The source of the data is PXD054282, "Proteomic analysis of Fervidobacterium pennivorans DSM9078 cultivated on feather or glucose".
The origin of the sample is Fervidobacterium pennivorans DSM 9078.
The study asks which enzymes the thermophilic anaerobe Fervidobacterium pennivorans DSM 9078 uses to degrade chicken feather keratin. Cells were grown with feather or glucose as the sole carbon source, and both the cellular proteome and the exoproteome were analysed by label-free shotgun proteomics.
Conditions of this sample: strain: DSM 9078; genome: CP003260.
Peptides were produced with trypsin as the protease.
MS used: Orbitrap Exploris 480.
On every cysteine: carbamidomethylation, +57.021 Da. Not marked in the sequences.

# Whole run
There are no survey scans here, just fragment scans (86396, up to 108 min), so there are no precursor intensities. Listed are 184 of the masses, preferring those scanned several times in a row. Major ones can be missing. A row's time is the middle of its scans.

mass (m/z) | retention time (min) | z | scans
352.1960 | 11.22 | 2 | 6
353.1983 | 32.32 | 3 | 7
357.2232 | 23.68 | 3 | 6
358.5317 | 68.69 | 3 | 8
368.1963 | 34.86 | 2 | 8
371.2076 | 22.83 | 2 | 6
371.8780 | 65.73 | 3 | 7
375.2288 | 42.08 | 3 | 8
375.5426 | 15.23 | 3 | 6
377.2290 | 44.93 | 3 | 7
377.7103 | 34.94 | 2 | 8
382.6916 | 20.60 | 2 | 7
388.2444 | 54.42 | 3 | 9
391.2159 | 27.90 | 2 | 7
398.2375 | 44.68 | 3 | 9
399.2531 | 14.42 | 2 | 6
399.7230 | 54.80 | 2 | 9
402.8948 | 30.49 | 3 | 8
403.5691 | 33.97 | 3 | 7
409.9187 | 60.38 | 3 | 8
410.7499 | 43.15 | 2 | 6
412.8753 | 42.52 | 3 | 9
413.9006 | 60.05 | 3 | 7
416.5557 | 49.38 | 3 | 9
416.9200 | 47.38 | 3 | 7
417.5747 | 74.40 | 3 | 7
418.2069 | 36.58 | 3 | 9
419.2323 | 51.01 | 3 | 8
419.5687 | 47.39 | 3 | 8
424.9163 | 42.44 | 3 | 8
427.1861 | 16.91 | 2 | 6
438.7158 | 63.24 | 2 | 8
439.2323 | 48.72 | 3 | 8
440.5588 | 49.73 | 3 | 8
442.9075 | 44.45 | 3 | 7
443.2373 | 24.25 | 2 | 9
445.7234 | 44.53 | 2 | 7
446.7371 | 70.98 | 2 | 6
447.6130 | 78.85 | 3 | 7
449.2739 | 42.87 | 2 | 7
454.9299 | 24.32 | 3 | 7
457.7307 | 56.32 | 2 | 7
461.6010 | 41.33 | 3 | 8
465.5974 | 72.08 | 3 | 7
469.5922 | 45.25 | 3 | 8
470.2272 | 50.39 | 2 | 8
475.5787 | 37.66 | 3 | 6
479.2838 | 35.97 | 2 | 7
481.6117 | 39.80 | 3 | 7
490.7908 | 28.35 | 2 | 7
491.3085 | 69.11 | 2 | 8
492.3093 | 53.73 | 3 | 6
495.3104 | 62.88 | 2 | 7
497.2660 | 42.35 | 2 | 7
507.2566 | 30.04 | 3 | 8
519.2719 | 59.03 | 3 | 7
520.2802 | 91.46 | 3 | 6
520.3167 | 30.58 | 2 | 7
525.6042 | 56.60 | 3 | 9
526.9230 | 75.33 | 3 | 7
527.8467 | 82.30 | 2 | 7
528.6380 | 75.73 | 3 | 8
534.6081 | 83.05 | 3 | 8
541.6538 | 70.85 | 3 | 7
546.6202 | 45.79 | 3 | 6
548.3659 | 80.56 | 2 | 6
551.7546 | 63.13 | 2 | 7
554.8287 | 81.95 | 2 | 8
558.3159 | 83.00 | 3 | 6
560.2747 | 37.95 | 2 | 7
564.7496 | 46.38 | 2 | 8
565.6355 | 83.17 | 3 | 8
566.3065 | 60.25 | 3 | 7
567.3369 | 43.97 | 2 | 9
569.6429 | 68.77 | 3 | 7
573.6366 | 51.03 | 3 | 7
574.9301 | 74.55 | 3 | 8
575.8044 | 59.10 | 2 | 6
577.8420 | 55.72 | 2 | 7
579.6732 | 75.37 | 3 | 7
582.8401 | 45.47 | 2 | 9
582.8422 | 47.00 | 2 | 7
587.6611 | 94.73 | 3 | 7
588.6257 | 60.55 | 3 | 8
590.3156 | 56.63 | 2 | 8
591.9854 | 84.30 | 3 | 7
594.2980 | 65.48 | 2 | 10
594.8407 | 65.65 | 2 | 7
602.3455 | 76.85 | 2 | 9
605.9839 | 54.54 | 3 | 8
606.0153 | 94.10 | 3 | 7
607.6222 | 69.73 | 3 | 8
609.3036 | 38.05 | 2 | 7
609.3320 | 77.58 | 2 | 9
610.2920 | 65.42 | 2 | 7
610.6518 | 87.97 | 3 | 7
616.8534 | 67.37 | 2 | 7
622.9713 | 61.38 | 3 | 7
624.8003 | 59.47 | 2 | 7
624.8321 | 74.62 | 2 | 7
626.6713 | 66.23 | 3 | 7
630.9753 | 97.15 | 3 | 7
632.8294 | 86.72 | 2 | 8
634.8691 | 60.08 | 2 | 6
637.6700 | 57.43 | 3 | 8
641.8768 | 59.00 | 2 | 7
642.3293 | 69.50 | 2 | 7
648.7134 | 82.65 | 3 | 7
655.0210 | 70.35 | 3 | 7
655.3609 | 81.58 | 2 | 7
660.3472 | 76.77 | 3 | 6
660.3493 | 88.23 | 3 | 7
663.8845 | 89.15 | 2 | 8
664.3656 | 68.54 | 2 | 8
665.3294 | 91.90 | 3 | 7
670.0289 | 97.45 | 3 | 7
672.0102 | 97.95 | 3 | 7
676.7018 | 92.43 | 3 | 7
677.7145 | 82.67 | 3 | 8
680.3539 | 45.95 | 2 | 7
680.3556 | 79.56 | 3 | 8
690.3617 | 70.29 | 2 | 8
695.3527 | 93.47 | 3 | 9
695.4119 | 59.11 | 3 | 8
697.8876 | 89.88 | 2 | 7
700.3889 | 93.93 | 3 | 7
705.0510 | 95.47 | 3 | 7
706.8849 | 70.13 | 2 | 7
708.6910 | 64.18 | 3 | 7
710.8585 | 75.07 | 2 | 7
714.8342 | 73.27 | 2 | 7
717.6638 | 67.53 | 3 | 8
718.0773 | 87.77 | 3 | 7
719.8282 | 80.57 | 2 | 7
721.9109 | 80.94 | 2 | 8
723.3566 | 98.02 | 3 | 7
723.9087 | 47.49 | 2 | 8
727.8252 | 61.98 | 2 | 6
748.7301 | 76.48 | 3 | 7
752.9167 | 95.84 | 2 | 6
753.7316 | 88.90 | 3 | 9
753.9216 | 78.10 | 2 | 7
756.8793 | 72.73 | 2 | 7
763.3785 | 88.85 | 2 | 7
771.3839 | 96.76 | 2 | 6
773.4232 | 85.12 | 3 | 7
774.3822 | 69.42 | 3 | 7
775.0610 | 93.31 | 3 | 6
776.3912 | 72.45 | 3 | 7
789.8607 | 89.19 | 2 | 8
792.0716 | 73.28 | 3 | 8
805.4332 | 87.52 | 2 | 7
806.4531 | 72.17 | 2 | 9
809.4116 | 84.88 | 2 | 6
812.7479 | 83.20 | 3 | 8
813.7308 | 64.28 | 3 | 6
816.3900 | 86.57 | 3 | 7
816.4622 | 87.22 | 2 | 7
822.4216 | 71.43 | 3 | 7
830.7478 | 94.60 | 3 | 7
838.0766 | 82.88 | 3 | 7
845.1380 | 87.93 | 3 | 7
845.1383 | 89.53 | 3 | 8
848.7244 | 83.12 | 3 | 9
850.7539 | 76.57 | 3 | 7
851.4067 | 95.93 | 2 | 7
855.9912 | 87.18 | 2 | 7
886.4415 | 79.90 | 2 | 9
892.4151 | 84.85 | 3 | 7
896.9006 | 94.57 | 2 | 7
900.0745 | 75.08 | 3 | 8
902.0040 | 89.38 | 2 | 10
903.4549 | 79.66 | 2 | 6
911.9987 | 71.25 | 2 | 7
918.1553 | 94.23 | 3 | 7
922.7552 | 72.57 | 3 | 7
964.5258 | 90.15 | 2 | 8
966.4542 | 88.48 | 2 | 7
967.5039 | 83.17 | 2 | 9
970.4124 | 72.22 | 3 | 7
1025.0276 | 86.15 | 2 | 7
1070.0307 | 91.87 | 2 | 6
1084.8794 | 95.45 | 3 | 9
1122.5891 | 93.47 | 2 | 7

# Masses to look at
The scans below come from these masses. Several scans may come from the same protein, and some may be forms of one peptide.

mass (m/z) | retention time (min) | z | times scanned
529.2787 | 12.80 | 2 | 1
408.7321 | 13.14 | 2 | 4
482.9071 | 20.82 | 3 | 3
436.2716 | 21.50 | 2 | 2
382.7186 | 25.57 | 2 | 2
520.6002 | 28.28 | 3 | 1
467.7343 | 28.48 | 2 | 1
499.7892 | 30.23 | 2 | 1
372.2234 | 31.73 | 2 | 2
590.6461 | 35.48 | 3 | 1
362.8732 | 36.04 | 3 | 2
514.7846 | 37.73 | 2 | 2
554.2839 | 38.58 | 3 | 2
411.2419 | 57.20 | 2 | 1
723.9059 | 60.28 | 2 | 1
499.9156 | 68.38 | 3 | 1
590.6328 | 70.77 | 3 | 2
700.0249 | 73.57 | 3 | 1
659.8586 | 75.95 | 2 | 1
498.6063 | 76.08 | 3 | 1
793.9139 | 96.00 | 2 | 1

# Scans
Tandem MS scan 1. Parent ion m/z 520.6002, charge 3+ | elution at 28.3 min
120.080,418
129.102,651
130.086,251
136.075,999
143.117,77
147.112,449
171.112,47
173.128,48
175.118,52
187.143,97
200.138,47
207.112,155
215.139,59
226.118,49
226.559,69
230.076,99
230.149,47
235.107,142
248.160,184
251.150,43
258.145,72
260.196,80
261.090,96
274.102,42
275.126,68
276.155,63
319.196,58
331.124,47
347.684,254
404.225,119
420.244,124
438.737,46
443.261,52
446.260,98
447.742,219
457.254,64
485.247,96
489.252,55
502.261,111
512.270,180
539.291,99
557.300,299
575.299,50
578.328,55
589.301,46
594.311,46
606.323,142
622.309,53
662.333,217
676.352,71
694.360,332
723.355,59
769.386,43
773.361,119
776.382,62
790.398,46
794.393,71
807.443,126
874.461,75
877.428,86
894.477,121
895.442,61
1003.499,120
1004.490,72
Peptide candidates: {"KINSYYQSEGLEK selected as M+1": "90%"}
From: Transcriptional regulator (Ferpe_2047, H9UF01)
Assignments:
120.080,418 none
129.102,651 y1-H2O
130.086,251 y1-NH3
136.075,999 imm(Y)
143.117,77 none
147.112,449 y1
171.112,47 none
173.128,48 none
175.118,52 none
187.143,97 none
200.138,47 none
207.112,155 none
215.139,59 none
226.118,49 none
226.559,69 none
230.076,99 none
230.149,47 none
235.107,142 none
248.160,184 none
251.150,43 none
258.145,72 y2-H2O
260.196,80 none
261.090,96 none
274.102,42 internal-SEG
275.126,68 none
276.155,63 y2
319.196,58 none
331.124,47 none
347.684,254 none
404.225,119 none
420.244,124 none
438.737,46 none
443.261,52 b4
446.260,98 y4
447.742,219 none
457.254,64 none
485.247,96 none
489.252,55 none
502.261,111 none
512.270,180 none
539.291,99 none
557.300,299 none
575.299,50 y5
578.328,55 a5
589.301,46 b5-NH3
594.311,46 none
606.323,142 b5
622.309,53 none
662.333,217 y6
676.352,71 none
694.360,332 none
723.355,59 none
769.386,43 b6
773.361,119 y7-NH3
776.382,62 none
790.398,46 y7
794.393,71 none
807.443,126 none
874.461,75 none
877.428,86 none
894.477,121 none
895.442,61 none
1003.499,120 none
1004.490,72 none

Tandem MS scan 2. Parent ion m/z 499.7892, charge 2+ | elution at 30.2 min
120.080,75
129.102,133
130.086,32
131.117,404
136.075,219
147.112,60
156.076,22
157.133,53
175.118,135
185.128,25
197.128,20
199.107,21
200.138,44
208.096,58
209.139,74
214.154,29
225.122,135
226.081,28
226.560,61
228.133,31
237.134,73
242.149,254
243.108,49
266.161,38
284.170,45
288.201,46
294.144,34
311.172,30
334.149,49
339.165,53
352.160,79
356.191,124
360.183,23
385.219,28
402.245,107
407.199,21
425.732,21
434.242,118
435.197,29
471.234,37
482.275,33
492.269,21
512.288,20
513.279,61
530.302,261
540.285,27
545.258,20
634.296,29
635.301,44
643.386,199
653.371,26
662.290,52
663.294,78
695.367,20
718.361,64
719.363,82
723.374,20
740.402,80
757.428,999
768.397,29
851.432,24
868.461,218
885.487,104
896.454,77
Peptide candidates: {"LQNIQNIR": "99%"}
From: Lipid A core-O-antigen ligase-like enyme (Ferpe_0250, H9UA53)
Assignments:
120.080,75 none
129.102,133 none
130.086,32 none
131.117,404 none
136.075,219 none
147.112,60 none
156.076,22 none
157.133,53 none
175.118,135 y1
185.128,25 none
197.128,20 none
199.107,21 none
200.138,44 internal-NI-CO
208.096,58 none
209.139,74 none
214.154,29 a2
225.122,135 b2-NH3
226.081,28 none
226.560,61 none
228.133,31 internal-NI
237.134,73 none
242.149,254 b2
243.108,49 internal-QN
266.161,38 none
284.170,45 none
288.201,46 y2
294.144,34 none
311.172,30 none
334.149,49 none
339.165,53 b3-NH3
352.160,79 none
356.191,124 b3
360.183,23 none
385.219,28 y3-NH3
402.245,107 y3
407.199,21 none
425.732,21 none
434.242,118 none
435.197,29 none
471.234,37 none
482.275,33 none
492.269,21 none
512.288,20 none
513.279,61 y4-NH3
530.302,261 y4
540.285,27 none
545.258,20 none
634.296,29 none
635.301,44 none
643.386,199 y5
653.371,26 none
662.290,52 none
663.294,78 none
695.367,20 none
718.361,64 none
719.363,82 none
723.374,20 none
740.402,80 y6-NH3
757.428,999 y6
768.397,29 none
851.432,24 none
868.461,218 y7-NH3
885.487,104 y7
896.454,77 none
Probable second peptide in the scan: HVDFYIPEAHHK (3+), giving 147.112: y1, 237.134: b2, 284.170: y2, 352.160: b3, 492.269: y4, 662.290: b5, 718.361: y6

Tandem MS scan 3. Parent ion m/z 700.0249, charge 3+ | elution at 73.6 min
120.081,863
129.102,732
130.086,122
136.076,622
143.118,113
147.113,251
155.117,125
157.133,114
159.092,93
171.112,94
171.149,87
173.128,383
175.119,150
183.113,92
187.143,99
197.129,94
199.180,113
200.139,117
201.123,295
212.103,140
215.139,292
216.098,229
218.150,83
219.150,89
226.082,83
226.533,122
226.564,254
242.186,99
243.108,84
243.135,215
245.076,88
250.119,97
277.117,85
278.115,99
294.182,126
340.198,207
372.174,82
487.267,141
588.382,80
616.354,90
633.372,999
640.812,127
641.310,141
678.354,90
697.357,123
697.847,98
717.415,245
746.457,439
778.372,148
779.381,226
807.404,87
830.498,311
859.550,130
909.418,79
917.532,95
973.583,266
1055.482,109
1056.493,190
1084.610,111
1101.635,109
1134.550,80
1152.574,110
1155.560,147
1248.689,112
Peptide candidates: {"LSQNYDEFQNILPNKFK": "99%"}
From: Lipid A core-O-antigen ligase-like enyme (Ferpe_0250, H9UA53)
Assignments:
120.081,863 imm(F)
129.102,732 y1-H2O
130.086,122 y1-NH3
136.076,622 imm(Y)
143.118,113 none
147.113,251 y1
155.117,125 none
157.133,114 none
159.092,93 none
171.112,94 none
171.149,87 none
173.128,383 a2
175.119,150 none
183.113,92 b2-H2O
187.143,99 none
197.129,94 none
199.180,113 none
200.139,117 none
201.123,295 b2
212.103,140 internal-PN
215.139,292 none
216.098,229 internal-SQ
218.150,83 none
219.150,89 none
226.082,83 none
226.533,122 none
226.564,254 none
242.186,99 none
243.108,84 internal-QN
243.135,215 none
245.076,88 internal-DE
250.119,97 internal-NY-CO
277.117,85 internal-EF
278.115,99 internal-NY
294.182,126 y2
340.198,207 internal-PNK
372.174,82 none
487.267,141 internal-PNKF
588.382,80 none
616.354,90 none
633.372,999 y5
640.812,127 none
641.310,141 none
678.354,90 none
697.357,123 none
697.847,98 none
717.415,245 none
746.457,439 y6
778.372,148 none
779.381,226 none
807.404,87 none
830.498,311 none
859.550,130 none
909.418,79 none
917.532,95 none
973.583,266 y8
1055.482,109 none
1056.493,190 none
1084.610,111 y9-NH3
1101.635,109 y9
1134.550,80 none
1152.574,110 none
1155.560,147 none
1248.689,112 none

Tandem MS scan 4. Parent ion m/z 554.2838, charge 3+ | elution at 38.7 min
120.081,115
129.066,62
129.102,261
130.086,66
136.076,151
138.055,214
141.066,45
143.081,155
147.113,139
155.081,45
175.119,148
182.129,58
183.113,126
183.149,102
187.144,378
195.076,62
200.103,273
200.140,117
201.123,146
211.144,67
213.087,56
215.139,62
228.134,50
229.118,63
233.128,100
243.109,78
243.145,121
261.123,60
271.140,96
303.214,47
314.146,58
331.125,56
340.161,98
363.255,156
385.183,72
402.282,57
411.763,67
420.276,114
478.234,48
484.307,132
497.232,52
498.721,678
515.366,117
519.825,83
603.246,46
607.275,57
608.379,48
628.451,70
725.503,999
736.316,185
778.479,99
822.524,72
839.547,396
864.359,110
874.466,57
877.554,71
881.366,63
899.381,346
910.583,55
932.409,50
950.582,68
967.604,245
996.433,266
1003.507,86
Peptide candidates: {"TLTDNIENEELNKK": "90%"}
From: Lipid A core-O-antigen ligase-like enyme (Ferpe_0250, H9UA53)
Assignments:
120.081,115 none
129.066,62 none
129.102,261 y1-H2O
130.086,66 y1-NH3
136.076,151 none
138.055,214 none
141.066,45 none
143.081,155 none
147.113,139 y1
155.081,45 none
175.119,148 none
182.129,58 none
183.113,126 none
183.149,102 none
187.144,378 a2
195.076,62 none
200.103,273 none
200.140,117 none
201.123,146 none
211.144,67 none
213.087,56 none
215.139,62 b2
228.134,50 none
229.118,63 none
233.128,100 none
243.109,78 none
243.145,121 none
261.123,60 none
271.140,96 none
303.214,47 none
314.146,58 none
331.125,56 none
340.161,98 none
363.255,156 none
385.183,72 none
402.282,57 none
411.763,67 none
420.276,114 none
478.234,48 none
484.307,132 none
497.232,52 none
498.721,678 none
515.366,117 none
519.825,83 none
603.246,46 none
607.275,57 none
608.379,48 none
628.451,70 none
725.503,999 none
736.316,185 none
778.479,99 none
822.524,72 none
839.547,396 none
864.359,110 none
874.466,57 y7
877.554,71 none
881.366,63 none
899.381,346 none
910.583,55 none
932.409,50 none
950.582,68 none
967.604,245 none
996.433,266 none
1003.507,86 y8
Probable second peptide in the scan: IPYEEAMEK (2+), giving 211.144: b2, 478.234: y4, 607.275: y5, 736.316: y6, 899.381: y7, 996.433: y8

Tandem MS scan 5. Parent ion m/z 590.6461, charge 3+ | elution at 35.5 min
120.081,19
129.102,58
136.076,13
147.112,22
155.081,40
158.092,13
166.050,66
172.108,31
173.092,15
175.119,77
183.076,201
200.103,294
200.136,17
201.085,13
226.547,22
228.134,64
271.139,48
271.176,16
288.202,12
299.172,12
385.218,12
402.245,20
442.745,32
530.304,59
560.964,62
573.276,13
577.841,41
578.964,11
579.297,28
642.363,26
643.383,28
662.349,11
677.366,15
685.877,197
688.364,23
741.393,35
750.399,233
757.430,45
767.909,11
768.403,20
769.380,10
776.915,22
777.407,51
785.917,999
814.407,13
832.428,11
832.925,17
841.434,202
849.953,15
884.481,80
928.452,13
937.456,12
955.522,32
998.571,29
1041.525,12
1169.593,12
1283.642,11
Against scan 2, this peptide measures about 771.35 Da heavier. The peaks in common include that scan's y1, y2, y3, y4, y5 and y6.
Peptide candidates: {"AQAESERLQNIQNIR": "99%"}
From: Lipid A core-O-antigen ligase-like enyme (Ferpe_0250, H9UA53)
Assignments:
120.081,19 none
129.102,58 none
136.076,13 none
147.112,22 none
155.081,40 none
158.092,13 y1-NH3
166.050,66 none
172.108,31 a2
173.092,15 internal-AE-CO
175.119,77 y1
183.076,201 b2-NH3
200.103,294 b2
200.136,17 none
201.085,13 internal-AE
226.547,22 none
228.134,64 internal-NI
271.139,48 b3
271.176,16 y2-NH3
288.202,12 y2
299.172,12 none
385.218,12 y3-NH3
402.245,20 y3
442.745,32 none
530.304,59 y4
560.964,62 none
573.276,13 none
577.841,41 y9^2+
578.964,11 none
579.297,28 none
642.363,26 y10^2+
643.383,28 y5
662.349,11 none
677.366,15 y11-NH3^2+
685.877,197 y11^2+
688.364,23 none
741.393,35 y12-H2O^2+
750.399,233 y12^2+
757.430,45 y6
767.909,11 none
768.403,20 none
769.380,10 none
776.915,22 y13-H2O^2+
777.407,51 y13-NH3^2+
785.917,999 y13^2+
814.407,13 none
832.428,11 none
832.925,17 none
841.434,202 y14-NH3^2+
849.953,15 y14^2+
884.481,80 none
928.452,13 none
937.456,12 none
955.522,32 none
998.571,29 y8
1041.525,12 none
1169.593,12 none
1283.642,11 none

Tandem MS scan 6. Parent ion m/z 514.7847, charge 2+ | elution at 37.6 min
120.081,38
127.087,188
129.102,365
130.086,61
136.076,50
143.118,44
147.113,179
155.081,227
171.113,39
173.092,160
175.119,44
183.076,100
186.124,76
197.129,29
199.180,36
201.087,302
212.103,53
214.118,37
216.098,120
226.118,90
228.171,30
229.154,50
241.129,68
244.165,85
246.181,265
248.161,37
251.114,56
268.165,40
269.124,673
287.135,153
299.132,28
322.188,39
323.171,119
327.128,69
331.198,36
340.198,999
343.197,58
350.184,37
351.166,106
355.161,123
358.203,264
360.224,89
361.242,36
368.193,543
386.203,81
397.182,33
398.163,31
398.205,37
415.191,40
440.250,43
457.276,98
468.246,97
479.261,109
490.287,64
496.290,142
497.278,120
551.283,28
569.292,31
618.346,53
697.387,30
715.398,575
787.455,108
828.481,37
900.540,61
Peptide candidates: {"EAIPQELTK": "99%"}
From: Lipid A core-O-antigen ligase-like enyme (Ferpe_0250, H9UA53)
Assignments:
120.081,38 none
127.087,188 none
129.102,365 y1-H2O
130.086,61 y1-NH3
136.076,50 none
143.118,44 none
147.113,179 y1
155.081,227 none
171.113,39 none
173.092,160 a2
175.119,44 none
183.076,100 b2-H2O
186.124,76 none
197.129,29 none
199.180,36 none
201.087,302 b2
212.103,53 none
214.118,37 none
216.098,120 none
226.118,90 none
228.171,30 none
229.154,50 none
241.129,68 none
244.165,85 none
246.181,265 none
248.161,37 y2
251.114,56 none
268.165,40 none
269.124,673 none
287.135,153 none
299.132,28 none
322.188,39 none
323.171,119 none
327.128,69 none
331.198,36 none
340.198,999 none
343.197,58 none
350.184,37 none
351.166,106 none
355.161,123 internal-PQE
358.203,264 y6^2+
360.224,89 none
361.242,36 y3
368.193,543 none
386.203,81 none
397.182,33 none
398.163,31 none
398.205,37 none
415.191,40 none
440.250,43 none
457.276,98 none
468.246,97 internal-IPQE
479.261,109 none
490.287,64 y4
496.290,142 none
497.278,120 none
551.283,28 none
569.292,31 internal-PQELT
618.346,53 y5
697.387,30 y6-H2O
715.398,575 y6
787.455,108 none
828.481,37 y7
900.540,61 none

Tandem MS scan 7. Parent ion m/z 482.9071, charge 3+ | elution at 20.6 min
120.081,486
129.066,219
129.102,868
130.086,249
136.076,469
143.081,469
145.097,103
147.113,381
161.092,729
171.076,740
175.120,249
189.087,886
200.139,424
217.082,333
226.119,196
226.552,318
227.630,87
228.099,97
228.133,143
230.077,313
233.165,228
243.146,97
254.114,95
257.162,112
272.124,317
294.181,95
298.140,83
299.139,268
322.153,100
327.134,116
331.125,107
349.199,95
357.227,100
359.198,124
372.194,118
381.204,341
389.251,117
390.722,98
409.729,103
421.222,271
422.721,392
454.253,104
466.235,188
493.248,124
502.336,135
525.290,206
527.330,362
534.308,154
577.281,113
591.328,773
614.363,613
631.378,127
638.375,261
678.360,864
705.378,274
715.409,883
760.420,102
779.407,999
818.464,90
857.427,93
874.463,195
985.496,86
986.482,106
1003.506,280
Compared with scan 4, the neutral mass is about 214.13 Da lighter. Shared peaks include that scan's y1, y7 and y8.
Peptide candidates: {"TDNIENEELNKK": "99%"}
From: Lipid A core-O-antigen ligase-like enyme (Ferpe_0250, H9UA53)
Assignments:
120.081,486 none
129.066,219 none
129.102,868 y1-H2O
130.086,249 y1-NH3
136.076,469 none
143.081,469 none
145.097,103 none
147.113,381 y1
161.092,729 none
171.076,740 none
175.120,249 none
189.087,886 a2
200.139,424 none
217.082,333 b2
226.119,196 none
226.552,318 none
227.630,87 none
228.099,97 none
228.133,143 none
230.077,313 none
233.165,228 none
243.146,97 none
254.114,95 none
257.162,112 none
272.124,317 none
294.181,95 none
298.140,83 none
299.139,268 none
322.153,100 none
327.134,116 none
331.125,107 b3
349.199,95 none
357.227,100 none
359.198,124 none
372.194,118 none
381.204,341 none
389.251,117 y3
390.722,98 none
409.729,103 none
421.222,271 none
422.721,392 none
454.253,104 none
466.235,188 none
493.248,124 y8-H2O^2+
502.336,135 y4
525.290,206 none
527.330,362 none
534.308,154 none
577.281,113 none
591.328,773 none
614.363,613 none
631.378,127 y5
638.375,261 none
678.360,864 none
705.378,274 none
715.409,883 none
760.420,102 y6
779.407,999 none
818.464,90 none
857.427,93 none
874.463,195 y7
985.496,86 y8-H2O
986.482,106 y8-NH3
1003.506,280 y8

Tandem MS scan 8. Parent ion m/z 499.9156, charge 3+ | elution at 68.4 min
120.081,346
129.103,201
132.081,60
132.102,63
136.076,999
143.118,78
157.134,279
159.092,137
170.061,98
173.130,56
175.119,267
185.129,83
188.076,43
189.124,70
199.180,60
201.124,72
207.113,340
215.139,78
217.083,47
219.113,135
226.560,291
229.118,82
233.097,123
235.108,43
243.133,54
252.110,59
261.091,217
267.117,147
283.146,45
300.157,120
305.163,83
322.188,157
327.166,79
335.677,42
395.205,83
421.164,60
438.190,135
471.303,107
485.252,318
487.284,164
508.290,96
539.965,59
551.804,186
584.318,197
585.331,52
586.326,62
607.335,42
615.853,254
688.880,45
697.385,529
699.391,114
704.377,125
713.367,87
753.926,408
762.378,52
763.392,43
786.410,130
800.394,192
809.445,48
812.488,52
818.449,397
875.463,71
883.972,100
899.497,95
Peptide candidates: {"WNHFISEVYFR": "99%"}
From: Lipid A core-O-antigen ligase-like enyme (Ferpe_0250, H9UA53)
Assignments:
120.081,346 imm(F)
129.103,201 none
132.081,60 none
132.102,63 none
136.076,999 imm(Y)
143.118,78 none
157.134,279 none
159.092,137 imm(W)
170.061,98 none
173.130,56 none
175.119,267 y1
185.129,83 none
188.076,43 none
189.124,70 none
199.180,60 none
201.124,72 none
207.113,340 none
215.139,78 none
217.083,47 none
219.113,135 none
226.560,291 none
229.118,82 none
233.097,123 none
235.108,43 none
243.133,54 y3^2+
252.110,59 none
261.091,217 none
267.117,147 none
283.146,45 none
300.157,120 none
305.163,83 y2-NH3
322.188,157 y2
327.166,79 none
335.677,42 none
395.205,83 none
421.164,60 b3-NH3
438.190,135 b3
471.303,107 none
485.252,318 y3
487.284,164 none
508.290,96 none
539.965,59 none
551.804,186 none
584.318,197 y4
585.331,52 none
586.326,62 none
607.335,42 none
615.853,254 none
688.880,45 none
697.385,529 none
699.391,114 none
704.377,125 none
713.367,87 y5
753.926,408 none
762.378,52 none
763.392,43 none
786.410,130 none
800.394,192 y6
809.445,48 none
812.488,52 none
818.449,397 none
875.463,71 none
883.972,100 none
899.497,95 none
Probable second peptide in the scan: VTERFELIIYGR (3+), giving 201.124: b2, 395.205: y3, 508.290: y4, 762.378: b6, 875.463: b7

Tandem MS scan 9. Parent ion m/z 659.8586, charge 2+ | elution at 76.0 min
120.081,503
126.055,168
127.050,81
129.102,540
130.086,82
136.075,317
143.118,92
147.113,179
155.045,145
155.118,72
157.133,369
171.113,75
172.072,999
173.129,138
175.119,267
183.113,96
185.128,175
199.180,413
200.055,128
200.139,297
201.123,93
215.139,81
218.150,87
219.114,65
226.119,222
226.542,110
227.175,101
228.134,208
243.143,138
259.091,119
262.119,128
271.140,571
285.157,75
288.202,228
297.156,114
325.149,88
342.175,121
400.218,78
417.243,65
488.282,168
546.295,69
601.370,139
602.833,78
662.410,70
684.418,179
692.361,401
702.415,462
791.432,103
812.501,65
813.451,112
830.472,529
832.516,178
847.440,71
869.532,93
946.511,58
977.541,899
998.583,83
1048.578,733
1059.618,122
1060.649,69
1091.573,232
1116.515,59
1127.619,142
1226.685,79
Peptide candidates: {"GNVAFQTLAELR": "99%"}
From: Lipid A core-O-antigen ligase-like enyme (Ferpe_0250, H9UA53)
Assignments:
120.081,503 imm(F)
126.055,168 none
127.050,81 none
129.102,540 none
130.086,82 none
136.075,317 none
143.118,92 internal-VA-CO
147.113,179 none
155.045,145 b2-NH3
155.118,72 none
157.133,369 none
171.113,75 internal-VA
172.072,999 b2
173.129,138 none
175.119,267 y1
183.113,96 none
185.128,175 none
199.180,413 none
200.055,128 none
200.139,297 none
201.123,93 none
215.139,81 internal-TL
218.150,87 none
219.114,65 internal-AF
226.119,222 none
226.542,110 none
227.175,101 none
228.134,208 none
243.143,138 a3
259.091,119 none
262.119,128 none
271.140,571 b3
285.157,75 internal-NVA
288.202,228 y2
297.156,114 none
325.149,88 b4-NH3
342.175,121 b4
400.218,78 y3-NH3
417.243,65 y3
488.282,168 y4
546.295,69 none
601.370,139 y5
602.833,78 none
662.410,70 none
684.418,179 none
692.361,401 none
702.415,462 y6
791.432,103 none
812.501,65 none
813.451,112 y7-NH3
830.472,529 y7
832.516,178 none
847.440,71 none
869.532,93 none
946.511,58 none
977.541,899 y8
998.583,83 none
1048.578,733 y9
1059.618,122 none
1060.649,69 none
1091.573,232 none
1116.515,59 none
1127.619,142 none
1226.685,79 none
Probable second peptide in the scan: ALSISMM[Oxidation]VEEGKPIIWR (3+), giving 185.128: b2, 684.418: y5, 869.532: y7, 998.583: y8, 1127.619: y9, 1226.685: y10

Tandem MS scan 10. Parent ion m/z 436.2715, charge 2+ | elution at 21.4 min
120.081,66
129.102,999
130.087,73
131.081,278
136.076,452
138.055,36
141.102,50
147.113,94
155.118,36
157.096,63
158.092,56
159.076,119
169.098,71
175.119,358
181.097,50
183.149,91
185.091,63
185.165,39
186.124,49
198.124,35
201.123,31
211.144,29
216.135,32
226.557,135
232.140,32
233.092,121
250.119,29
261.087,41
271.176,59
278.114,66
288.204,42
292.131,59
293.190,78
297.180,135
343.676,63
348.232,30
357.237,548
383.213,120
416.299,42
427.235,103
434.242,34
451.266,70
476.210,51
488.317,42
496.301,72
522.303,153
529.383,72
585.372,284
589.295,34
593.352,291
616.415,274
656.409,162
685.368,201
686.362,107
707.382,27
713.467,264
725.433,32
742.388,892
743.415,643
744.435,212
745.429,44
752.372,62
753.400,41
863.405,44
Peptide candidates: not identified

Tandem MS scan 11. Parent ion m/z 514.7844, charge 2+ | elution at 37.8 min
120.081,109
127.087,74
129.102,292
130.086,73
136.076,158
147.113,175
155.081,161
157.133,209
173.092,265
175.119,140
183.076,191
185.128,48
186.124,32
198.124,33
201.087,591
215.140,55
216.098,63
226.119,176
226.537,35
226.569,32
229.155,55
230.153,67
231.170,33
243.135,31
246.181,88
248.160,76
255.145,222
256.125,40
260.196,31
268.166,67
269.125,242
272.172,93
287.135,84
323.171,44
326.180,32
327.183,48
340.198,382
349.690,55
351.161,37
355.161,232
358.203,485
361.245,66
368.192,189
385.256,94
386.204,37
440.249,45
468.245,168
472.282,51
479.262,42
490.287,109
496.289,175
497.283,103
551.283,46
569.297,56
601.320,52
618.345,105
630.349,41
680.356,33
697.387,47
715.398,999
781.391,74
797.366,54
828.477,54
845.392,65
The same precursor as scan 6 and at about the same time. Shared peaks include that scan's y1, y2, y3, y4, y5, y6, y6^2+ and y7.
Peptide candidates: {"EAIPQELTK": "99%"}
From: Lipid A core-O-antigen ligase-like enyme (Ferpe_0250, H9UA53)
Assignments:
120.081,109 none
127.087,74 none
129.102,292 y1-H2O
130.086,73 y1-NH3
136.076,158 none
147.113,175 y1
155.081,161 none
157.133,209 internal-AI-CO
173.092,265 a2
175.119,140 none
183.076,191 b2-H2O
185.128,48 internal-AI
186.124,32 none
198.124,33 internal-PQ-CO
201.087,591 b2
215.140,55 internal-LT
216.098,63 none
226.119,176 internal-PQ
226.537,35 none
226.569,32 none
229.155,55 none
230.153,67 y2-H2O
231.170,33 none
243.135,31 internal-EL
246.181,88 none
248.160,76 y2
255.145,222 none
256.125,40 none
260.196,31 none
268.166,67 none
269.125,242 none
272.172,93 none
287.135,84 none
323.171,44 none
326.180,32 none
327.183,48 none
340.198,382 none
349.690,55 y6-NH3^2+
351.161,37 none
355.161,232 internal-PQE
358.203,485 y6^2+
361.245,66 y3
368.192,189 none
385.256,94 none
386.204,37 none
440.249,45 none
468.245,168 internal-IPQE
472.282,51 none
479.262,42 none
490.287,109 y4
496.289,175 none
497.283,103 none
551.283,46 none
569.297,56 none
601.320,52 y5-NH3
618.345,105 y5
630.349,41 none
680.356,33 none
697.387,47 y6-H2O
715.398,999 y6
781.391,74 none
797.366,54 none
828.477,54 y7
845.392,65 none

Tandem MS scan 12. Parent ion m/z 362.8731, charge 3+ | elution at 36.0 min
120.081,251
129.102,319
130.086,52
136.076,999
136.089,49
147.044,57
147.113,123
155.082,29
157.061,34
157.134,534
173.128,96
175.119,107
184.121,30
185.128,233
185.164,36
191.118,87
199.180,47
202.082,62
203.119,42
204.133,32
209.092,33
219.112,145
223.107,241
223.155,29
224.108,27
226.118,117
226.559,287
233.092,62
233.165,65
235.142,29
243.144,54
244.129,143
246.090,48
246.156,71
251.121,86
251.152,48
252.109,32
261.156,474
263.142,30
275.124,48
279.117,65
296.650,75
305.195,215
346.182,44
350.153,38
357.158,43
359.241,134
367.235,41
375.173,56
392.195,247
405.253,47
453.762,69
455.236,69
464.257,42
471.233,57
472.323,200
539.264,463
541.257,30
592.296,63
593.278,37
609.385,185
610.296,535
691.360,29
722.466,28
Peptide candidates: {"YNSLHLIAR": "99%"}
From: Lipid A core-O-antigen ligase-like enyme (Ferpe_0250, H9UA53)
Assignments:
120.081,251 none
129.102,319 none
130.086,52 none
136.076,999 imm(Y)
136.089,49 none
147.044,57 none
147.113,123 none
155.082,29 none
157.061,34 none
157.134,534 none
173.128,96 none
175.119,107 y1
184.121,30 none
185.128,233 none
185.164,36 none
191.118,87 none
199.180,47 none
202.082,62 none
203.119,42 none
204.133,32 none
209.092,33 none
219.112,145 none
223.107,241 none
223.155,29 none
224.108,27 none
226.118,117 none
226.559,287 none
233.092,62 none
233.165,65 none
235.142,29 none
243.144,54 none
244.129,143 none
246.090,48 none
246.156,71 y2
251.121,86 none
251.152,48 none
252.109,32 none
261.156,474 none
263.142,30 none
275.124,48 none
279.117,65 none
296.650,75 none
305.195,215 y5^2+
346.182,44 none
350.153,38 none
357.158,43 none
359.241,134 y3
367.235,41 none
375.173,56 none
392.195,247 none
405.253,47 y7^2+
453.762,69 y8-NH3^2+
455.236,69 none
464.257,42 none
471.233,57 none
472.323,200 y4
539.264,463 none
541.257,30 none
592.296,63 none
593.278,37 none
609.385,185 y5
610.296,535 none
691.360,29 none
722.466,28 y6

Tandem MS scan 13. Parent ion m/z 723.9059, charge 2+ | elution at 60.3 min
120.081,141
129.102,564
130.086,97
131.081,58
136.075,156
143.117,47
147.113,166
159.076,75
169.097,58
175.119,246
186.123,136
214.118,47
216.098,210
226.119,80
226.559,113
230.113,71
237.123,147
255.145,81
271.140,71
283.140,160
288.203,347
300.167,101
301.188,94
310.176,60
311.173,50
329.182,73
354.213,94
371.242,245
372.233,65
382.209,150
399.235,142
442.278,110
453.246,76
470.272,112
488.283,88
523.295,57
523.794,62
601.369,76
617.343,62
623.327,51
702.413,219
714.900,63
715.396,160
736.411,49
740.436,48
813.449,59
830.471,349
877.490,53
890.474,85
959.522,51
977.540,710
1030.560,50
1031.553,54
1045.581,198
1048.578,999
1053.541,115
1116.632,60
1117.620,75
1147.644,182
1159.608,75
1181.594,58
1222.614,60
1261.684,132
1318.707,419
Compared with scan 9, this peptide measures about 128.09 Da heavier. Shared peaks include that scan's y1, y2, y4, y5, y6, y7, y8 and y9. Moved by the same mass: scan 9's b2 to 300.167 (b3 here), b3 to 399.235 (b4 here), b4 to 470.272 (b5 here).
Peptide candidates: {"KGNVAFQTLAELR": "99%"}
From: Lipid A core-O-antigen ligase-like enyme (Ferpe_0250, H9UA53)
Assignments:
120.081,141 imm(F)
129.102,564 none
130.086,97 none
131.081,58 none
136.075,156 none
143.117,47 none
147.113,166 none
159.076,75 none
169.097,58 b2-NH3
175.119,246 y1
186.123,136 b2
214.118,47 internal-NV
216.098,210 none
226.119,80 none
226.559,113 none
230.113,71 internal-QT
237.123,147 none
255.145,81 none
271.140,71 internal-GNV
283.140,160 b3-NH3
288.203,347 y2
300.167,101 b3
301.188,94 none
310.176,60 none
311.173,50 none
329.182,73 none
354.213,94 none
371.242,245 a4
372.233,65 none
382.209,150 b4-NH3
399.235,142 b4
442.278,110 a5
453.246,76 b5-NH3
470.272,112 b5
488.283,88 y4
523.295,57 none
523.794,62 none
601.369,76 y5
617.343,62 b6
623.327,51 none
702.413,219 y6
714.900,63 p-H2O^2+
715.396,160 p-NH3^2+
736.411,49 none
740.436,48 none
813.449,59 y7-NH3
830.471,349 y7
877.490,53 none
890.474,85 none
959.522,51 b9
977.540,710 y8
1030.560,50 b10
1031.553,54 y9-NH3
1045.581,198 none
1048.578,999 y9
1053.541,115 none
1116.632,60 none
1117.620,75 none
1147.644,182 y10
1159.608,75 b11
1181.594,58 none
1222.614,60 none
1261.684,132 y11
1318.707,419 y12

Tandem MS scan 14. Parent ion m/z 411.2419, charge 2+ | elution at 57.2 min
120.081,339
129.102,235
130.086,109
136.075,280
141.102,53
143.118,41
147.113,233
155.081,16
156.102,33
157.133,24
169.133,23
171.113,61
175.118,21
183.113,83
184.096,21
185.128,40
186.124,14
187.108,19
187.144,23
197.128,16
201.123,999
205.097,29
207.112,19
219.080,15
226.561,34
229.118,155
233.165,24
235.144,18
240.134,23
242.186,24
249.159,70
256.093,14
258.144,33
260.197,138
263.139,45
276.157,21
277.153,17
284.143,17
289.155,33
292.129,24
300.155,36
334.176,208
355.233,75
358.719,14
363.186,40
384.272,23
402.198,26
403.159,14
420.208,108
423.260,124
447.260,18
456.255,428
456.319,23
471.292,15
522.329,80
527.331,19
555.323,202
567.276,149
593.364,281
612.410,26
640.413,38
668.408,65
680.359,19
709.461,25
Peptide candidates: {"DLAVYIK": "95%"}
From: Lipid A core-O-antigen ligase-like enyme (Ferpe_0250, H9UA53)
Assignments:
120.081,339 none
129.102,235 y1-H2O
130.086,109 y1-NH3
136.075,280 imm(Y)
141.102,53 none
143.118,41 internal-AV-CO
147.113,233 y1
155.081,16 none
156.102,33 none
157.133,24 internal-LA-CO
169.133,23 none
171.113,61 internal-AV
175.118,21 none
183.113,83 none
184.096,21 none
185.128,40 internal-LA
186.124,14 none
187.108,19 none
187.144,23 none
197.128,16 none
201.123,999 a2
205.097,29 none
207.112,19 none
219.080,15 none
226.561,34 none
229.118,155 b2
233.165,24 none
235.144,18 internal-VY-CO
240.134,23 none
242.186,24 y2-H2O
249.159,70 internal-YI-CO
256.093,14 none
258.144,33 none
260.197,138 y2
263.139,45 internal-VY
276.157,21 none
277.153,17 internal-YI
284.143,17 none
289.155,33 none
292.129,24 none
300.155,36 b3
334.176,208 internal-AVY
355.233,75 none
358.719,14 none
363.186,40 none
384.272,23 none
402.198,26 none
403.159,14 none
420.208,108 none
423.260,124 y3
447.260,18 internal-LAVY
456.255,428 none
456.319,23 none
471.292,15 none
522.329,80 y4
527.331,19 none
555.323,202 none
567.276,149 none
593.364,281 y5
612.410,26 none
640.413,38 none
668.408,65 none
680.359,19 none
709.461,25 none

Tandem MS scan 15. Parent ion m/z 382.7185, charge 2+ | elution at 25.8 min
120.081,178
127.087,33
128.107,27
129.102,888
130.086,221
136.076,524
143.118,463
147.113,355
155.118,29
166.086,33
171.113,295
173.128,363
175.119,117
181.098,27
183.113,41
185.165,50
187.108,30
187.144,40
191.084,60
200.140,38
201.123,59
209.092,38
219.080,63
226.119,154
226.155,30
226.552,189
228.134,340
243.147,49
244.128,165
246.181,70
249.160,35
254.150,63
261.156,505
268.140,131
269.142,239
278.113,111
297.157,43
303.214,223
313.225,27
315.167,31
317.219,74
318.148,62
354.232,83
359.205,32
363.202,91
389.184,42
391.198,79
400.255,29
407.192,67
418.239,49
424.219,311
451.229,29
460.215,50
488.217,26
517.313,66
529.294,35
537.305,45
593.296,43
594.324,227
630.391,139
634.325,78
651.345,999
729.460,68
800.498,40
Peptide candidates: {"LGGLYNK": "99%"}
From: Lipid A core-O-antigen ligase-like enyme (Ferpe_0250, H9UA53)
Assignments:
120.081,178 none
127.087,33 none
128.107,27 none
129.102,888 y1-H2O
130.086,221 y1-NH3
136.076,524 imm(Y)
143.118,463 a2
147.113,355 y1
155.118,29 none
166.086,33 none
171.113,295 b2
173.128,363 none
175.119,117 none
181.098,27 none
183.113,41 none
185.165,50 none
187.108,30 none
187.144,40 none
191.084,60 none
200.140,38 a3
201.123,59 none
209.092,38 none
219.080,63 none
226.119,154 none
226.155,30 none
226.552,189 none
228.134,340 b3
243.147,49 y2-H2O
244.128,165 y2-NH3
246.181,70 none
249.160,35 none
254.150,63 none
261.156,505 y2
268.140,131 none
269.142,239 none
278.113,111 internal-YN
297.157,43 none
303.214,223 none
313.225,27 none
315.167,31 none
317.219,74 none
318.148,62 none
354.232,83 none
359.205,32 none
363.202,91 none
389.184,42 none
391.198,79 internal-LYN
400.255,29 none
407.192,67 y3-NH3
418.239,49 none
424.219,311 y3
451.229,29 none
460.215,50 none
488.217,26 none
517.313,66 none
529.294,35 none
537.305,45 y4
593.296,43 none
594.324,227 y5
630.391,139 none
634.325,78 y6-NH3
651.345,999 y6
729.460,68 none
800.498,40 none
Probable second peptide in the scan: TVM[Oxidation]AVLVDKR (3+), giving 175.119: y1, 201.123: b2, 303.214: y2, 418.239: y3, 517.313: y4, 630.391: y5, 729.460: y6, 800.498: y7

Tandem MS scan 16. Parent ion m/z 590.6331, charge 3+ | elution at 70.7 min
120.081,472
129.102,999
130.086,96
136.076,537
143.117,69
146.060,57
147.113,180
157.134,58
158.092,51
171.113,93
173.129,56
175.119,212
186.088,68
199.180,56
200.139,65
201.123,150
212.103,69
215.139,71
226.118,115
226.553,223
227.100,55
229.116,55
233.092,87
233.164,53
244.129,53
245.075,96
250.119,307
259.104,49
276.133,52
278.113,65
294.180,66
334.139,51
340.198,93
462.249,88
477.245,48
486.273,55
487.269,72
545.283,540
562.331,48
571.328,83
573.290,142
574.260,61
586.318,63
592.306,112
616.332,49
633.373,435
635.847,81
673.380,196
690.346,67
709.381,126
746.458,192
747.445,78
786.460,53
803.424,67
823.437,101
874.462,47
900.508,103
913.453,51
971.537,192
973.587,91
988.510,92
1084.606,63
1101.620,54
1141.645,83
Against scan 3, the neutral mass is about 328.18 Da lighter. The peaks in common include scan 3's y1, y2, y5, y6 and y8.
Peptide candidates: {"NYDEFQNILPNKFK": "99%"}
From: Lipid A core-O-antigen ligase-like enyme (Ferpe_0250, H9UA53)
Assignments:
120.081,472 imm(F)
129.102,999 y1-H2O
130.086,96 y1-NH3
136.076,537 imm(Y)
143.117,69 none
146.060,57 none
147.113,180 y1
157.134,58 none
158.092,51 none
171.113,93 none
173.129,56 none
175.119,212 none
186.088,68 none
199.180,56 none
200.139,65 none
201.123,150 none
212.103,69 none
215.139,71 none
226.118,115 none
226.553,223 none
227.100,55 none
229.116,55 none
233.092,87 none
233.164,53 none
244.129,53 none
245.075,96 none
250.119,307 a2
259.104,49 none
276.133,52 none
278.113,65 b2
294.180,66 y2
334.139,51 none
340.198,93 internal-PNK
462.249,88 none
477.245,48 none
486.273,55 none
487.269,72 internal-PNKF
545.283,540 none
562.331,48 none
571.328,83 none
573.290,142 none
574.260,61 none
586.318,63 none
592.306,112 none
616.332,49 none
633.373,435 y5
635.847,81 none
673.380,196 none
690.346,67 none
709.381,126 none
746.458,192 y6
747.445,78 none
786.460,53 none
803.424,67 none
823.437,101 none
874.462,47 none
900.508,103 none
913.453,51 none
971.537,192 none
973.587,91 y8
988.510,92 none
1084.606,63 y9-NH3
1101.620,54 none
1141.645,83 none

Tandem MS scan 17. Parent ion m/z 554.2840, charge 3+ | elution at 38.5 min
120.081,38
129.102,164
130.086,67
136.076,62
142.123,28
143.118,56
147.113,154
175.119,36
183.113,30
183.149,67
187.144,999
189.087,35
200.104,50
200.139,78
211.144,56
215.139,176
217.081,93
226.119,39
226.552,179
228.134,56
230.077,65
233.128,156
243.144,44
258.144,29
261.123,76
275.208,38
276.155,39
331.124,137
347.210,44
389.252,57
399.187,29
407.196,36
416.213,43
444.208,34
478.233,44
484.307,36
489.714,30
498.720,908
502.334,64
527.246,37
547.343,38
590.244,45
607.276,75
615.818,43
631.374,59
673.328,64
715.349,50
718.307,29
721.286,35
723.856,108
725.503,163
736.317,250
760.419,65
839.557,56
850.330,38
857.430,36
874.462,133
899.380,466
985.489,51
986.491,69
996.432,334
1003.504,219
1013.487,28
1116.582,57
Same precursor as scan 4 and at about the same time. Recurring here: scan 4's b2, y1, y7 and y8.
Peptide candidates: {"TLTDNIENEELNKK": "99%"}
From: Lipid A core-O-antigen ligase-like enyme (Ferpe_0250, H9UA53)
Assignments:
120.081,38 none
129.102,164 y1-H2O
130.086,67 y1-NH3
136.076,62 none
142.123,28 none
143.118,56 none
147.113,154 y1
175.119,36 none
183.113,30 none
183.149,67 none
187.144,999 a2
189.087,35 none
200.104,50 none
200.139,78 none
211.144,56 none
215.139,176 b2
217.081,93 none
226.119,39 none
226.552,179 none
228.134,56 none
230.077,65 none
233.128,156 none
243.144,44 none
258.144,29 none
261.123,76 none
275.208,38 y2
276.155,39 none
331.124,137 internal-TDN
347.210,44 none
389.252,57 y3
399.187,29 none
407.196,36 none
416.213,43 none
444.208,34 internal-LTDN
478.233,44 none
484.307,36 none
489.714,30 none
498.720,908 none
502.334,64 y4
527.246,37 b5-H2O
547.343,38 none
590.244,45 none
607.276,75 none
615.818,43 y10^2+
631.374,59 y5
673.328,64 y11^2+
715.349,50 y12-NH3^2+
718.307,29 none
721.286,35 none
723.856,108 y12^2+
725.503,163 none
736.317,250 none
760.419,65 y6
839.557,56 none
850.330,38 none
857.430,36 y7-NH3
874.462,133 y7
899.380,466 none
985.489,51 y8-H2O
986.491,69 none
996.432,334 none
1003.504,219 y8
1013.487,28 none
1116.582,57 y9
Probable second peptide in the scan: IPYEEAMEK (2+), giving 211.144: b2, 276.155: y2, 407.196: y3, 478.233: y4, 607.276: y5, 736.317: y6, 899.380: y7, 996.432: y8

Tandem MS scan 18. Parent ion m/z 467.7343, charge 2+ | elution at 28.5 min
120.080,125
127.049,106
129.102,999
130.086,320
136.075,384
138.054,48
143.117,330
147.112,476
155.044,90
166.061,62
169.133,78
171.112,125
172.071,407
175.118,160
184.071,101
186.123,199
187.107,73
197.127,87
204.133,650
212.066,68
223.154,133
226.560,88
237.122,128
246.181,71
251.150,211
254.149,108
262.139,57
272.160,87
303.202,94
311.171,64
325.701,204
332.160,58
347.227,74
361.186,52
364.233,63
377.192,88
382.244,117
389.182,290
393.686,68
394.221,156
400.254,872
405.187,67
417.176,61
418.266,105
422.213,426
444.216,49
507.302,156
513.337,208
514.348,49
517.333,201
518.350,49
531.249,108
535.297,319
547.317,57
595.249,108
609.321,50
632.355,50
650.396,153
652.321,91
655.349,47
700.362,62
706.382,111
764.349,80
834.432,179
Peptide candidates: {"NNPSFIDK": "75%"}
From: Lipid A core-O-antigen ligase-like enyme (Ferpe_0250, H9UA53), if the peptide is right
Assignments:
120.080,125 imm(F)
127.049,106 none
129.102,999 y1-H2O
130.086,320 y1-NH3
136.075,384 none
138.054,48 none
143.117,330 none
147.112,476 y1
155.044,90 none
166.061,62 none
169.133,78 none
171.112,125 none
172.071,407 none
175.118,160 none
184.071,101 none
186.123,199 none
187.107,73 none
197.127,87 none
204.133,650 none
212.066,68 b2-NH3
223.154,133 none
226.560,88 none
237.122,128 none
246.181,71 none
251.150,211 none
254.149,108 none
262.139,57 y2
272.160,87 none
303.202,94 none
311.171,64 none
325.701,204 none
332.160,58 none
347.227,74 none
361.186,52 none
364.233,63 none
377.192,88 none
382.244,117 none
389.182,290 none
393.686,68 none
394.221,156 none
400.254,872 none
405.187,67 none
417.176,61 none
418.266,105 none
422.213,426 none
444.216,49 none
507.302,156 none
513.337,208 none
514.348,49 none
517.333,201 none
518.350,49 none
531.249,108 none
535.297,319 none
547.317,57 none
595.249,108 none
609.321,50 y5
632.355,50 none
650.396,153 none
652.321,91 none
655.349,47 none
700.362,62 none
706.382,111 y6
764.349,80 none
834.432,179 none

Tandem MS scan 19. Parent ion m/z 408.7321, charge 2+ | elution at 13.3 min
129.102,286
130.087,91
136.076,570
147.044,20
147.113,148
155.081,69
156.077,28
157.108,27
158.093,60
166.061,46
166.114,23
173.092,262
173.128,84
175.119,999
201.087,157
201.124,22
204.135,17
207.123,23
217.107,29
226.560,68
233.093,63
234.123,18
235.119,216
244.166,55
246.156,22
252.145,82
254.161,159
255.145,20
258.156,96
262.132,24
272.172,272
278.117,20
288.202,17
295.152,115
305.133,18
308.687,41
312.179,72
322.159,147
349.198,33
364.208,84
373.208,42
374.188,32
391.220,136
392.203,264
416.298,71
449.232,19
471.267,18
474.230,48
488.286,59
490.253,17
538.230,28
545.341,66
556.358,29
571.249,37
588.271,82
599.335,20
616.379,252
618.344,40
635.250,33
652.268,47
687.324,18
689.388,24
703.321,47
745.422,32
Peptide candidates: {"AEAELRK": "98%"}
From: Lipid A core-O-antigen ligase-like enyme (Ferpe_0250, H9UA53)
Assignments:
129.102,286 y1-H2O
130.087,91 y1-NH3
136.076,570 none
147.044,20 none
147.113,148 y1
155.081,69 none
156.077,28 none
157.108,27 none
158.093,60 none
166.061,46 none
166.114,23 none
173.092,262 a2
173.128,84 none
175.119,999 none
201.087,157 b2
201.124,22 none
204.135,17 none
207.123,23 none
217.107,29 none
226.560,68 none
233.093,63 none
234.123,18 none
235.119,216 none
244.166,55 none
246.156,22 none
252.145,82 none
254.161,159 none
255.145,20 none
258.156,96 none
262.132,24 none
272.172,272 none
278.117,20 none
288.202,17 none
295.152,115 none
305.133,18 none
308.687,41 none
312.179,72 none
322.159,147 none
349.198,33 none
364.208,84 y6-H2O^2+
373.208,42 none
374.188,32 none
391.220,136 none
392.203,264 none
416.298,71 y3
449.232,19 none
471.267,18 none
474.230,48 none
488.286,59 none
490.253,17 none
538.230,28 none
545.341,66 y4
556.358,29 none
571.249,37 none
588.271,82 none
599.335,20 none
616.379,252 y5
618.344,40 none
635.250,33 none
652.268,47 none
687.324,18 none
689.388,24 none
703.321,47 none
745.422,32 y6

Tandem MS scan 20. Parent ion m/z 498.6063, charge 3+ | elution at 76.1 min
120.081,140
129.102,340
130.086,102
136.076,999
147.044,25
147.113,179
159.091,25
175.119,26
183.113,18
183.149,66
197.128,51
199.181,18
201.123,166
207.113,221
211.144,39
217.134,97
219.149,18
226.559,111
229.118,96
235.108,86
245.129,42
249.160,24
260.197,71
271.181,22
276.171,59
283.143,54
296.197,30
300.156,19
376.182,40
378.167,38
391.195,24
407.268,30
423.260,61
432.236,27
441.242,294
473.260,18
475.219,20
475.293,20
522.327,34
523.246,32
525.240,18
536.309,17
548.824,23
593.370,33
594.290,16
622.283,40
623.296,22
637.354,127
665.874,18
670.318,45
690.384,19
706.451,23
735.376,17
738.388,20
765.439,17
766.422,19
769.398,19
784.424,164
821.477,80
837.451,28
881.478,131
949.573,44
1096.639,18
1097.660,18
Compared with scan 14, this peptide measures about 672.33 Da heavier. Shared peaks include that scan's y1, y2, y3, y4 and y5.
Peptide candidates: {"YAYFKDLAVYIK": "99%"}
From: Lipid A core-O-antigen ligase-like enyme (Ferpe_0250, H9UA53)
Assignments:
120.081,140 imm(F)
129.102,340 y1-H2O
130.086,102 y1-NH3
136.076,999 imm(Y)
147.044,25 none
147.113,179 y1
159.091,25 none
175.119,26 none
183.113,18 none
183.149,66 none
197.128,51 none
199.181,18 none
201.123,166 internal-DL-CO
207.113,221 a2
211.144,39 none
217.134,97 none
219.149,18 none
226.559,111 none
229.118,96 internal-DL
235.108,86 b2
245.129,42 none
249.160,24 none
260.197,71 y2
271.181,22 none
276.171,59 internal-FK
283.143,54 none
296.197,30 none
300.156,19 internal-DLA
376.182,40 none
378.167,38 none
391.195,24 internal-FKD
407.268,30 none
423.260,61 y3
432.236,27 none
441.242,294 none
473.260,18 none
475.219,20 none
475.293,20 y8^2+
522.327,34 y4
523.246,32 none
525.240,18 none
536.309,17 none
548.824,23 y9^2+
593.370,33 y5
594.290,16 none
622.283,40 none
623.296,22 none
637.354,127 none
665.874,18 y11^2+
670.318,45 none
690.384,19 none
706.451,23 y6
735.376,17 none
738.388,20 none
765.439,17 none
766.422,19 none
769.398,19 none
784.424,164 none
821.477,80 y7
837.451,28 none
881.478,131 none
949.573,44 y8
1096.639,18 y9
1097.660,18 none
Probable second peptide in the scan: IPFTEFIK (2+), giving 211.144: b2, 407.268: y3, 536.309: y4, 637.354: y5, 735.376: b6, 784.424: y6, 881.478: y7

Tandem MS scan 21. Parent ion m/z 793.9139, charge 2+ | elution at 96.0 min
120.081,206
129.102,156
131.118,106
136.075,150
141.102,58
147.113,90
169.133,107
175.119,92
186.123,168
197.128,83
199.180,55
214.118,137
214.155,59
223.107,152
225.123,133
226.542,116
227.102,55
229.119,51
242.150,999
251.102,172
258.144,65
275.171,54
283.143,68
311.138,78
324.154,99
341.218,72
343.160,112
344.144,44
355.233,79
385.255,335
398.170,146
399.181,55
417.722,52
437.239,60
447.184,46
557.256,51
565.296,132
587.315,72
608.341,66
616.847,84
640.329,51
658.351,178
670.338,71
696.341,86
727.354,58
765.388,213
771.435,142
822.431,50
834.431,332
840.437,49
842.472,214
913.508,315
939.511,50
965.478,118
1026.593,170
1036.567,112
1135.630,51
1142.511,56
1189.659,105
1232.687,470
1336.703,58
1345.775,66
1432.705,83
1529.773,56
Peptide candidates: {"SYFYLAALASDPIR": "99%"}
From: Lipid A core-O-antigen ligase-like enyme (Ferpe_0250, H9UA53)
Assignments:
120.081,206 imm(F)
129.102,156 none
131.118,106 none
136.075,150 imm(Y)
141.102,58 none
147.113,90 none
169.133,107 none
175.119,92 y1
186.123,168 none
197.128,83 none
199.180,55 none
214.118,137 none
214.155,59 none
223.107,152 a2
225.123,133 none
226.542,116 none
227.102,55 none
229.119,51 none
242.150,999 none
251.102,172 b2
258.144,65 none
275.171,54 none
283.143,68 none
311.138,78 none
324.154,99 none
341.218,72 none
343.160,112 none
344.144,44 none
355.233,79 none
385.255,335 y3
398.170,146 b3
399.181,55 none
417.722,52 none
437.239,60 none
447.184,46 none
557.256,51 none
565.296,132 none
587.315,72 y5
608.341,66 none
616.847,84 none
640.329,51 none
658.351,178 y6
670.338,71 none
696.341,86 none
727.354,58 none
765.388,213 none
771.435,142 y7
822.431,50 none
834.431,332 none
840.437,49 none
842.472,214 y8
913.508,315 y9
939.511,50 none
965.478,118 none
1026.593,170 y10
1036.567,112 none
1135.630,51 none
1142.511,56 none
1189.659,105 y11
1232.687,470 none
1336.703,58 none
1345.775,66 none
1432.705,83 none
1529.773,56 none
Probable second peptide in the scan: IQIPVSDIQSIVFK (2+), giving 147.113: y1, 242.150: b2, 355.233: b3, 1036.567: y9, 1135.630: y10, 1232.687: y11, 1345.775: y12

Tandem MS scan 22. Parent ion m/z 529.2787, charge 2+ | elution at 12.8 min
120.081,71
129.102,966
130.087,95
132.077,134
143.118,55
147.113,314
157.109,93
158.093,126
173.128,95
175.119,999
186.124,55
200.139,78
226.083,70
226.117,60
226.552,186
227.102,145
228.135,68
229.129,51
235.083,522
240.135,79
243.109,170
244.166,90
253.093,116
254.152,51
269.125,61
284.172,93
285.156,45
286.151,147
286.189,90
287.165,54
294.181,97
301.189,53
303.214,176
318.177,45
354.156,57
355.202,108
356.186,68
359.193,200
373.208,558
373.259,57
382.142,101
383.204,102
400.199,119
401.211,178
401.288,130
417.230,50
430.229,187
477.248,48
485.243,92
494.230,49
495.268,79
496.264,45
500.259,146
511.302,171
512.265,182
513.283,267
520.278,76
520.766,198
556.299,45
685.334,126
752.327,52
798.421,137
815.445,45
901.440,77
Peptide candidates: {"NQIEQNRR": "95%"}
From: Lipid A core-O-antigen ligase-like enyme (Ferpe_0250, H9UA53)
Assignments:
120.081,71 none
129.102,966 none
130.087,95 none
132.077,134 none
143.118,55 none
147.113,314 none
157.109,93 y1-H2O
158.093,126 y1-NH3
173.128,95 none
175.119,999 y1
186.124,55 none
200.139,78 none
226.083,70 b2-NH3
226.117,60 none
226.552,186 none
227.102,145 none
228.135,68 none
229.129,51 none
235.083,522 none
240.135,79 none
243.109,170 b2
244.166,90 none
253.093,116 none
254.152,51 none
269.125,61 none
284.172,93 none
285.156,45 none
286.151,147 none
286.189,90 none
287.165,54 y4^2+
294.181,97 none
301.189,53 none
303.214,176 none
318.177,45 none
354.156,57 none
355.202,108 none
356.186,68 b3
359.193,200 none
373.208,558 none
373.259,57 none
382.142,101 none
383.204,102 none
400.199,119 none
401.211,178 none
401.288,130 none
417.230,50 none
430.229,187 none
477.248,48 none
485.243,92 b4
494.230,49 none
495.268,79 none
496.264,45 none
500.259,146 none
511.302,171 none
512.265,182 none
513.283,267 none
520.278,76 p-H2O^2+
520.766,198 p-NH3^2+
556.299,45 y4-NH3
685.334,126 y5-NH3
752.327,52 none
798.421,137 y6-NH3
815.445,45 y6
901.440,77 none

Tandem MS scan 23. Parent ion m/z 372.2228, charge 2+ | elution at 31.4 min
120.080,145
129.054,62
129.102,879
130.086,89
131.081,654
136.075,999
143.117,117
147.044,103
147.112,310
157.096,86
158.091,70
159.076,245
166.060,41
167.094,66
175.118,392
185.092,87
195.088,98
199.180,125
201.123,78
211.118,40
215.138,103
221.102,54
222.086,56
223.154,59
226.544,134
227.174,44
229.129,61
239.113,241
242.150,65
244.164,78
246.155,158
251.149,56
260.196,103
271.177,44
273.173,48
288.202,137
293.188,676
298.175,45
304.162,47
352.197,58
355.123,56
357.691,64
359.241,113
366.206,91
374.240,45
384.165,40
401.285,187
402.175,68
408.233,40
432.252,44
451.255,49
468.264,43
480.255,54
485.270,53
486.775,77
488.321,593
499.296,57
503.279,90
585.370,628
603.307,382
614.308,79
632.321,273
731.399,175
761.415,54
Peptide candidates: {"SAPSLLR": "98%"}
From: Lipid A core-O-antigen ligase-like enyme (Ferpe_0250, H9UA53)
Assignments:
120.080,145 none
129.054,62 none
129.102,879 none
130.086,89 none
131.081,654 a2
136.075,999 none
143.117,117 none
147.044,103 none
147.112,310 none
157.096,86 none
158.091,70 y1-NH3
159.076,245 b2
166.060,41 none
167.094,66 none
175.118,392 y1
185.092,87 none
195.088,98 none
199.180,125 none
201.123,78 none
211.118,40 none
215.138,103 none
221.102,54 none
222.086,56 none
223.154,59 none
226.544,134 none
227.174,44 none
229.129,61 none
239.113,241 none
242.150,65 none
244.164,78 none
246.155,158 none
251.149,56 none
260.196,103 none
271.177,44 y2-NH3
273.173,48 none
288.202,137 y2
293.188,676 y5^2+
298.175,45 internal-PSL
304.162,47 none
352.197,58 none
355.123,56 none
357.691,64 none
359.241,113 none
366.206,91 none
374.240,45 none
384.165,40 none
401.285,187 y3
402.175,68 none
408.233,40 none
432.252,44 none
451.255,49 none
468.264,43 none
480.255,54 none
485.270,53 none
486.775,77 none
488.321,593 y4
499.296,57 none
503.279,90 none
585.370,628 y5
603.307,382 none
614.308,79 none
632.321,273 none
731.399,175 none
761.415,54 none

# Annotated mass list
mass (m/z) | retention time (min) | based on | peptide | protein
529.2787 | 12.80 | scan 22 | NQIEQNRR | Lipid A core-O-antigen ligase-like enyme (H9UA53)
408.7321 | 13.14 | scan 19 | AEAELRK | Lipid A core-O-antigen ligase-like enyme (H9UA53)
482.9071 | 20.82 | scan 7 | TDNIENEELNKK | Lipid A core-O-antigen ligase-like enyme (H9UA53)
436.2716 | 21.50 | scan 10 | unknown | -
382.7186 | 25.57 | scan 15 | LGGLYNK | Lipid A core-O-antigen ligase-like enyme (H9UA53)
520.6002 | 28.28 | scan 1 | KINSYYQSEGLEK selected as M+1 | Transcriptional regulator (H9UF01)
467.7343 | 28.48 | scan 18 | NNPSFIDK (uncertain) | Lipid A core-O-antigen ligase-like enyme (H9UA53), if the peptide is right
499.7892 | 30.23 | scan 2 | LQNIQNIR | Lipid A core-O-antigen ligase-like enyme (H9UA53)
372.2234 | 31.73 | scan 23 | SAPSLLR | Lipid A core-O-antigen ligase-like enyme (H9UA53)
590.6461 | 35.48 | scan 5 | AQAESERLQNIQNIR | Lipid A core-O-antigen ligase-like enyme (H9UA53)
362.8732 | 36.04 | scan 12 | YNSLHLIAR | Lipid A core-O-antigen ligase-like enyme (H9UA53)
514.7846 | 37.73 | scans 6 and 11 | EAIPQELTK | Lipid A core-O-antigen ligase-like enyme (H9UA53)
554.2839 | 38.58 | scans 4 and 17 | TLTDNIENEELNKK | Lipid A core-O-antigen ligase-like enyme (H9UA53)
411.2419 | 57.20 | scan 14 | DLAVYIK | Lipid A core-O-antigen ligase-like enyme (H9UA53)
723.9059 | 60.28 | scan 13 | KGNVAFQTLAELR | Lipid A core-O-antigen ligase-like enyme (H9UA53)
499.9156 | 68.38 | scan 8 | WNHFISEVYFR | Lipid A core-O-antigen ligase-like enyme (H9UA53)
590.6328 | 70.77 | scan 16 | NYDEFQNILPNKFK | Lipid A core-O-antigen ligase-like enyme (H9UA53)
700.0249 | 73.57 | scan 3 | LSQNYDEFQNILPNKFK | Lipid A core-O-antigen ligase-like enyme (H9UA53)
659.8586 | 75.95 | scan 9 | GNVAFQTLAELR | Lipid A core-O-antigen ligase-like enyme (H9UA53)
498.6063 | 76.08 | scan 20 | YAYFKDLAVYIK | Lipid A core-O-antigen ligase-like enyme (H9UA53)
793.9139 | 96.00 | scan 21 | SYFYLAALASDPIR | Lipid A core-O-antigen ligase-like enyme (H9UA53)

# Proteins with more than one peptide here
- Scans 2, 3, 4, 5, 6, 7, 8, 9, 11, 12, 13, 14, 15, 16, 17, 19, 20, 21, 22 and 23: 18 peptides of Lipid A core-O-antigen ligase-like enyme (Ferpe_0250, H9UA53). These scans cover residues 256-269, 496-519, 565-594, 601-609, 631-644, 660-688 and 732-754 of its 1090 residues. Scan 18 may belong here too.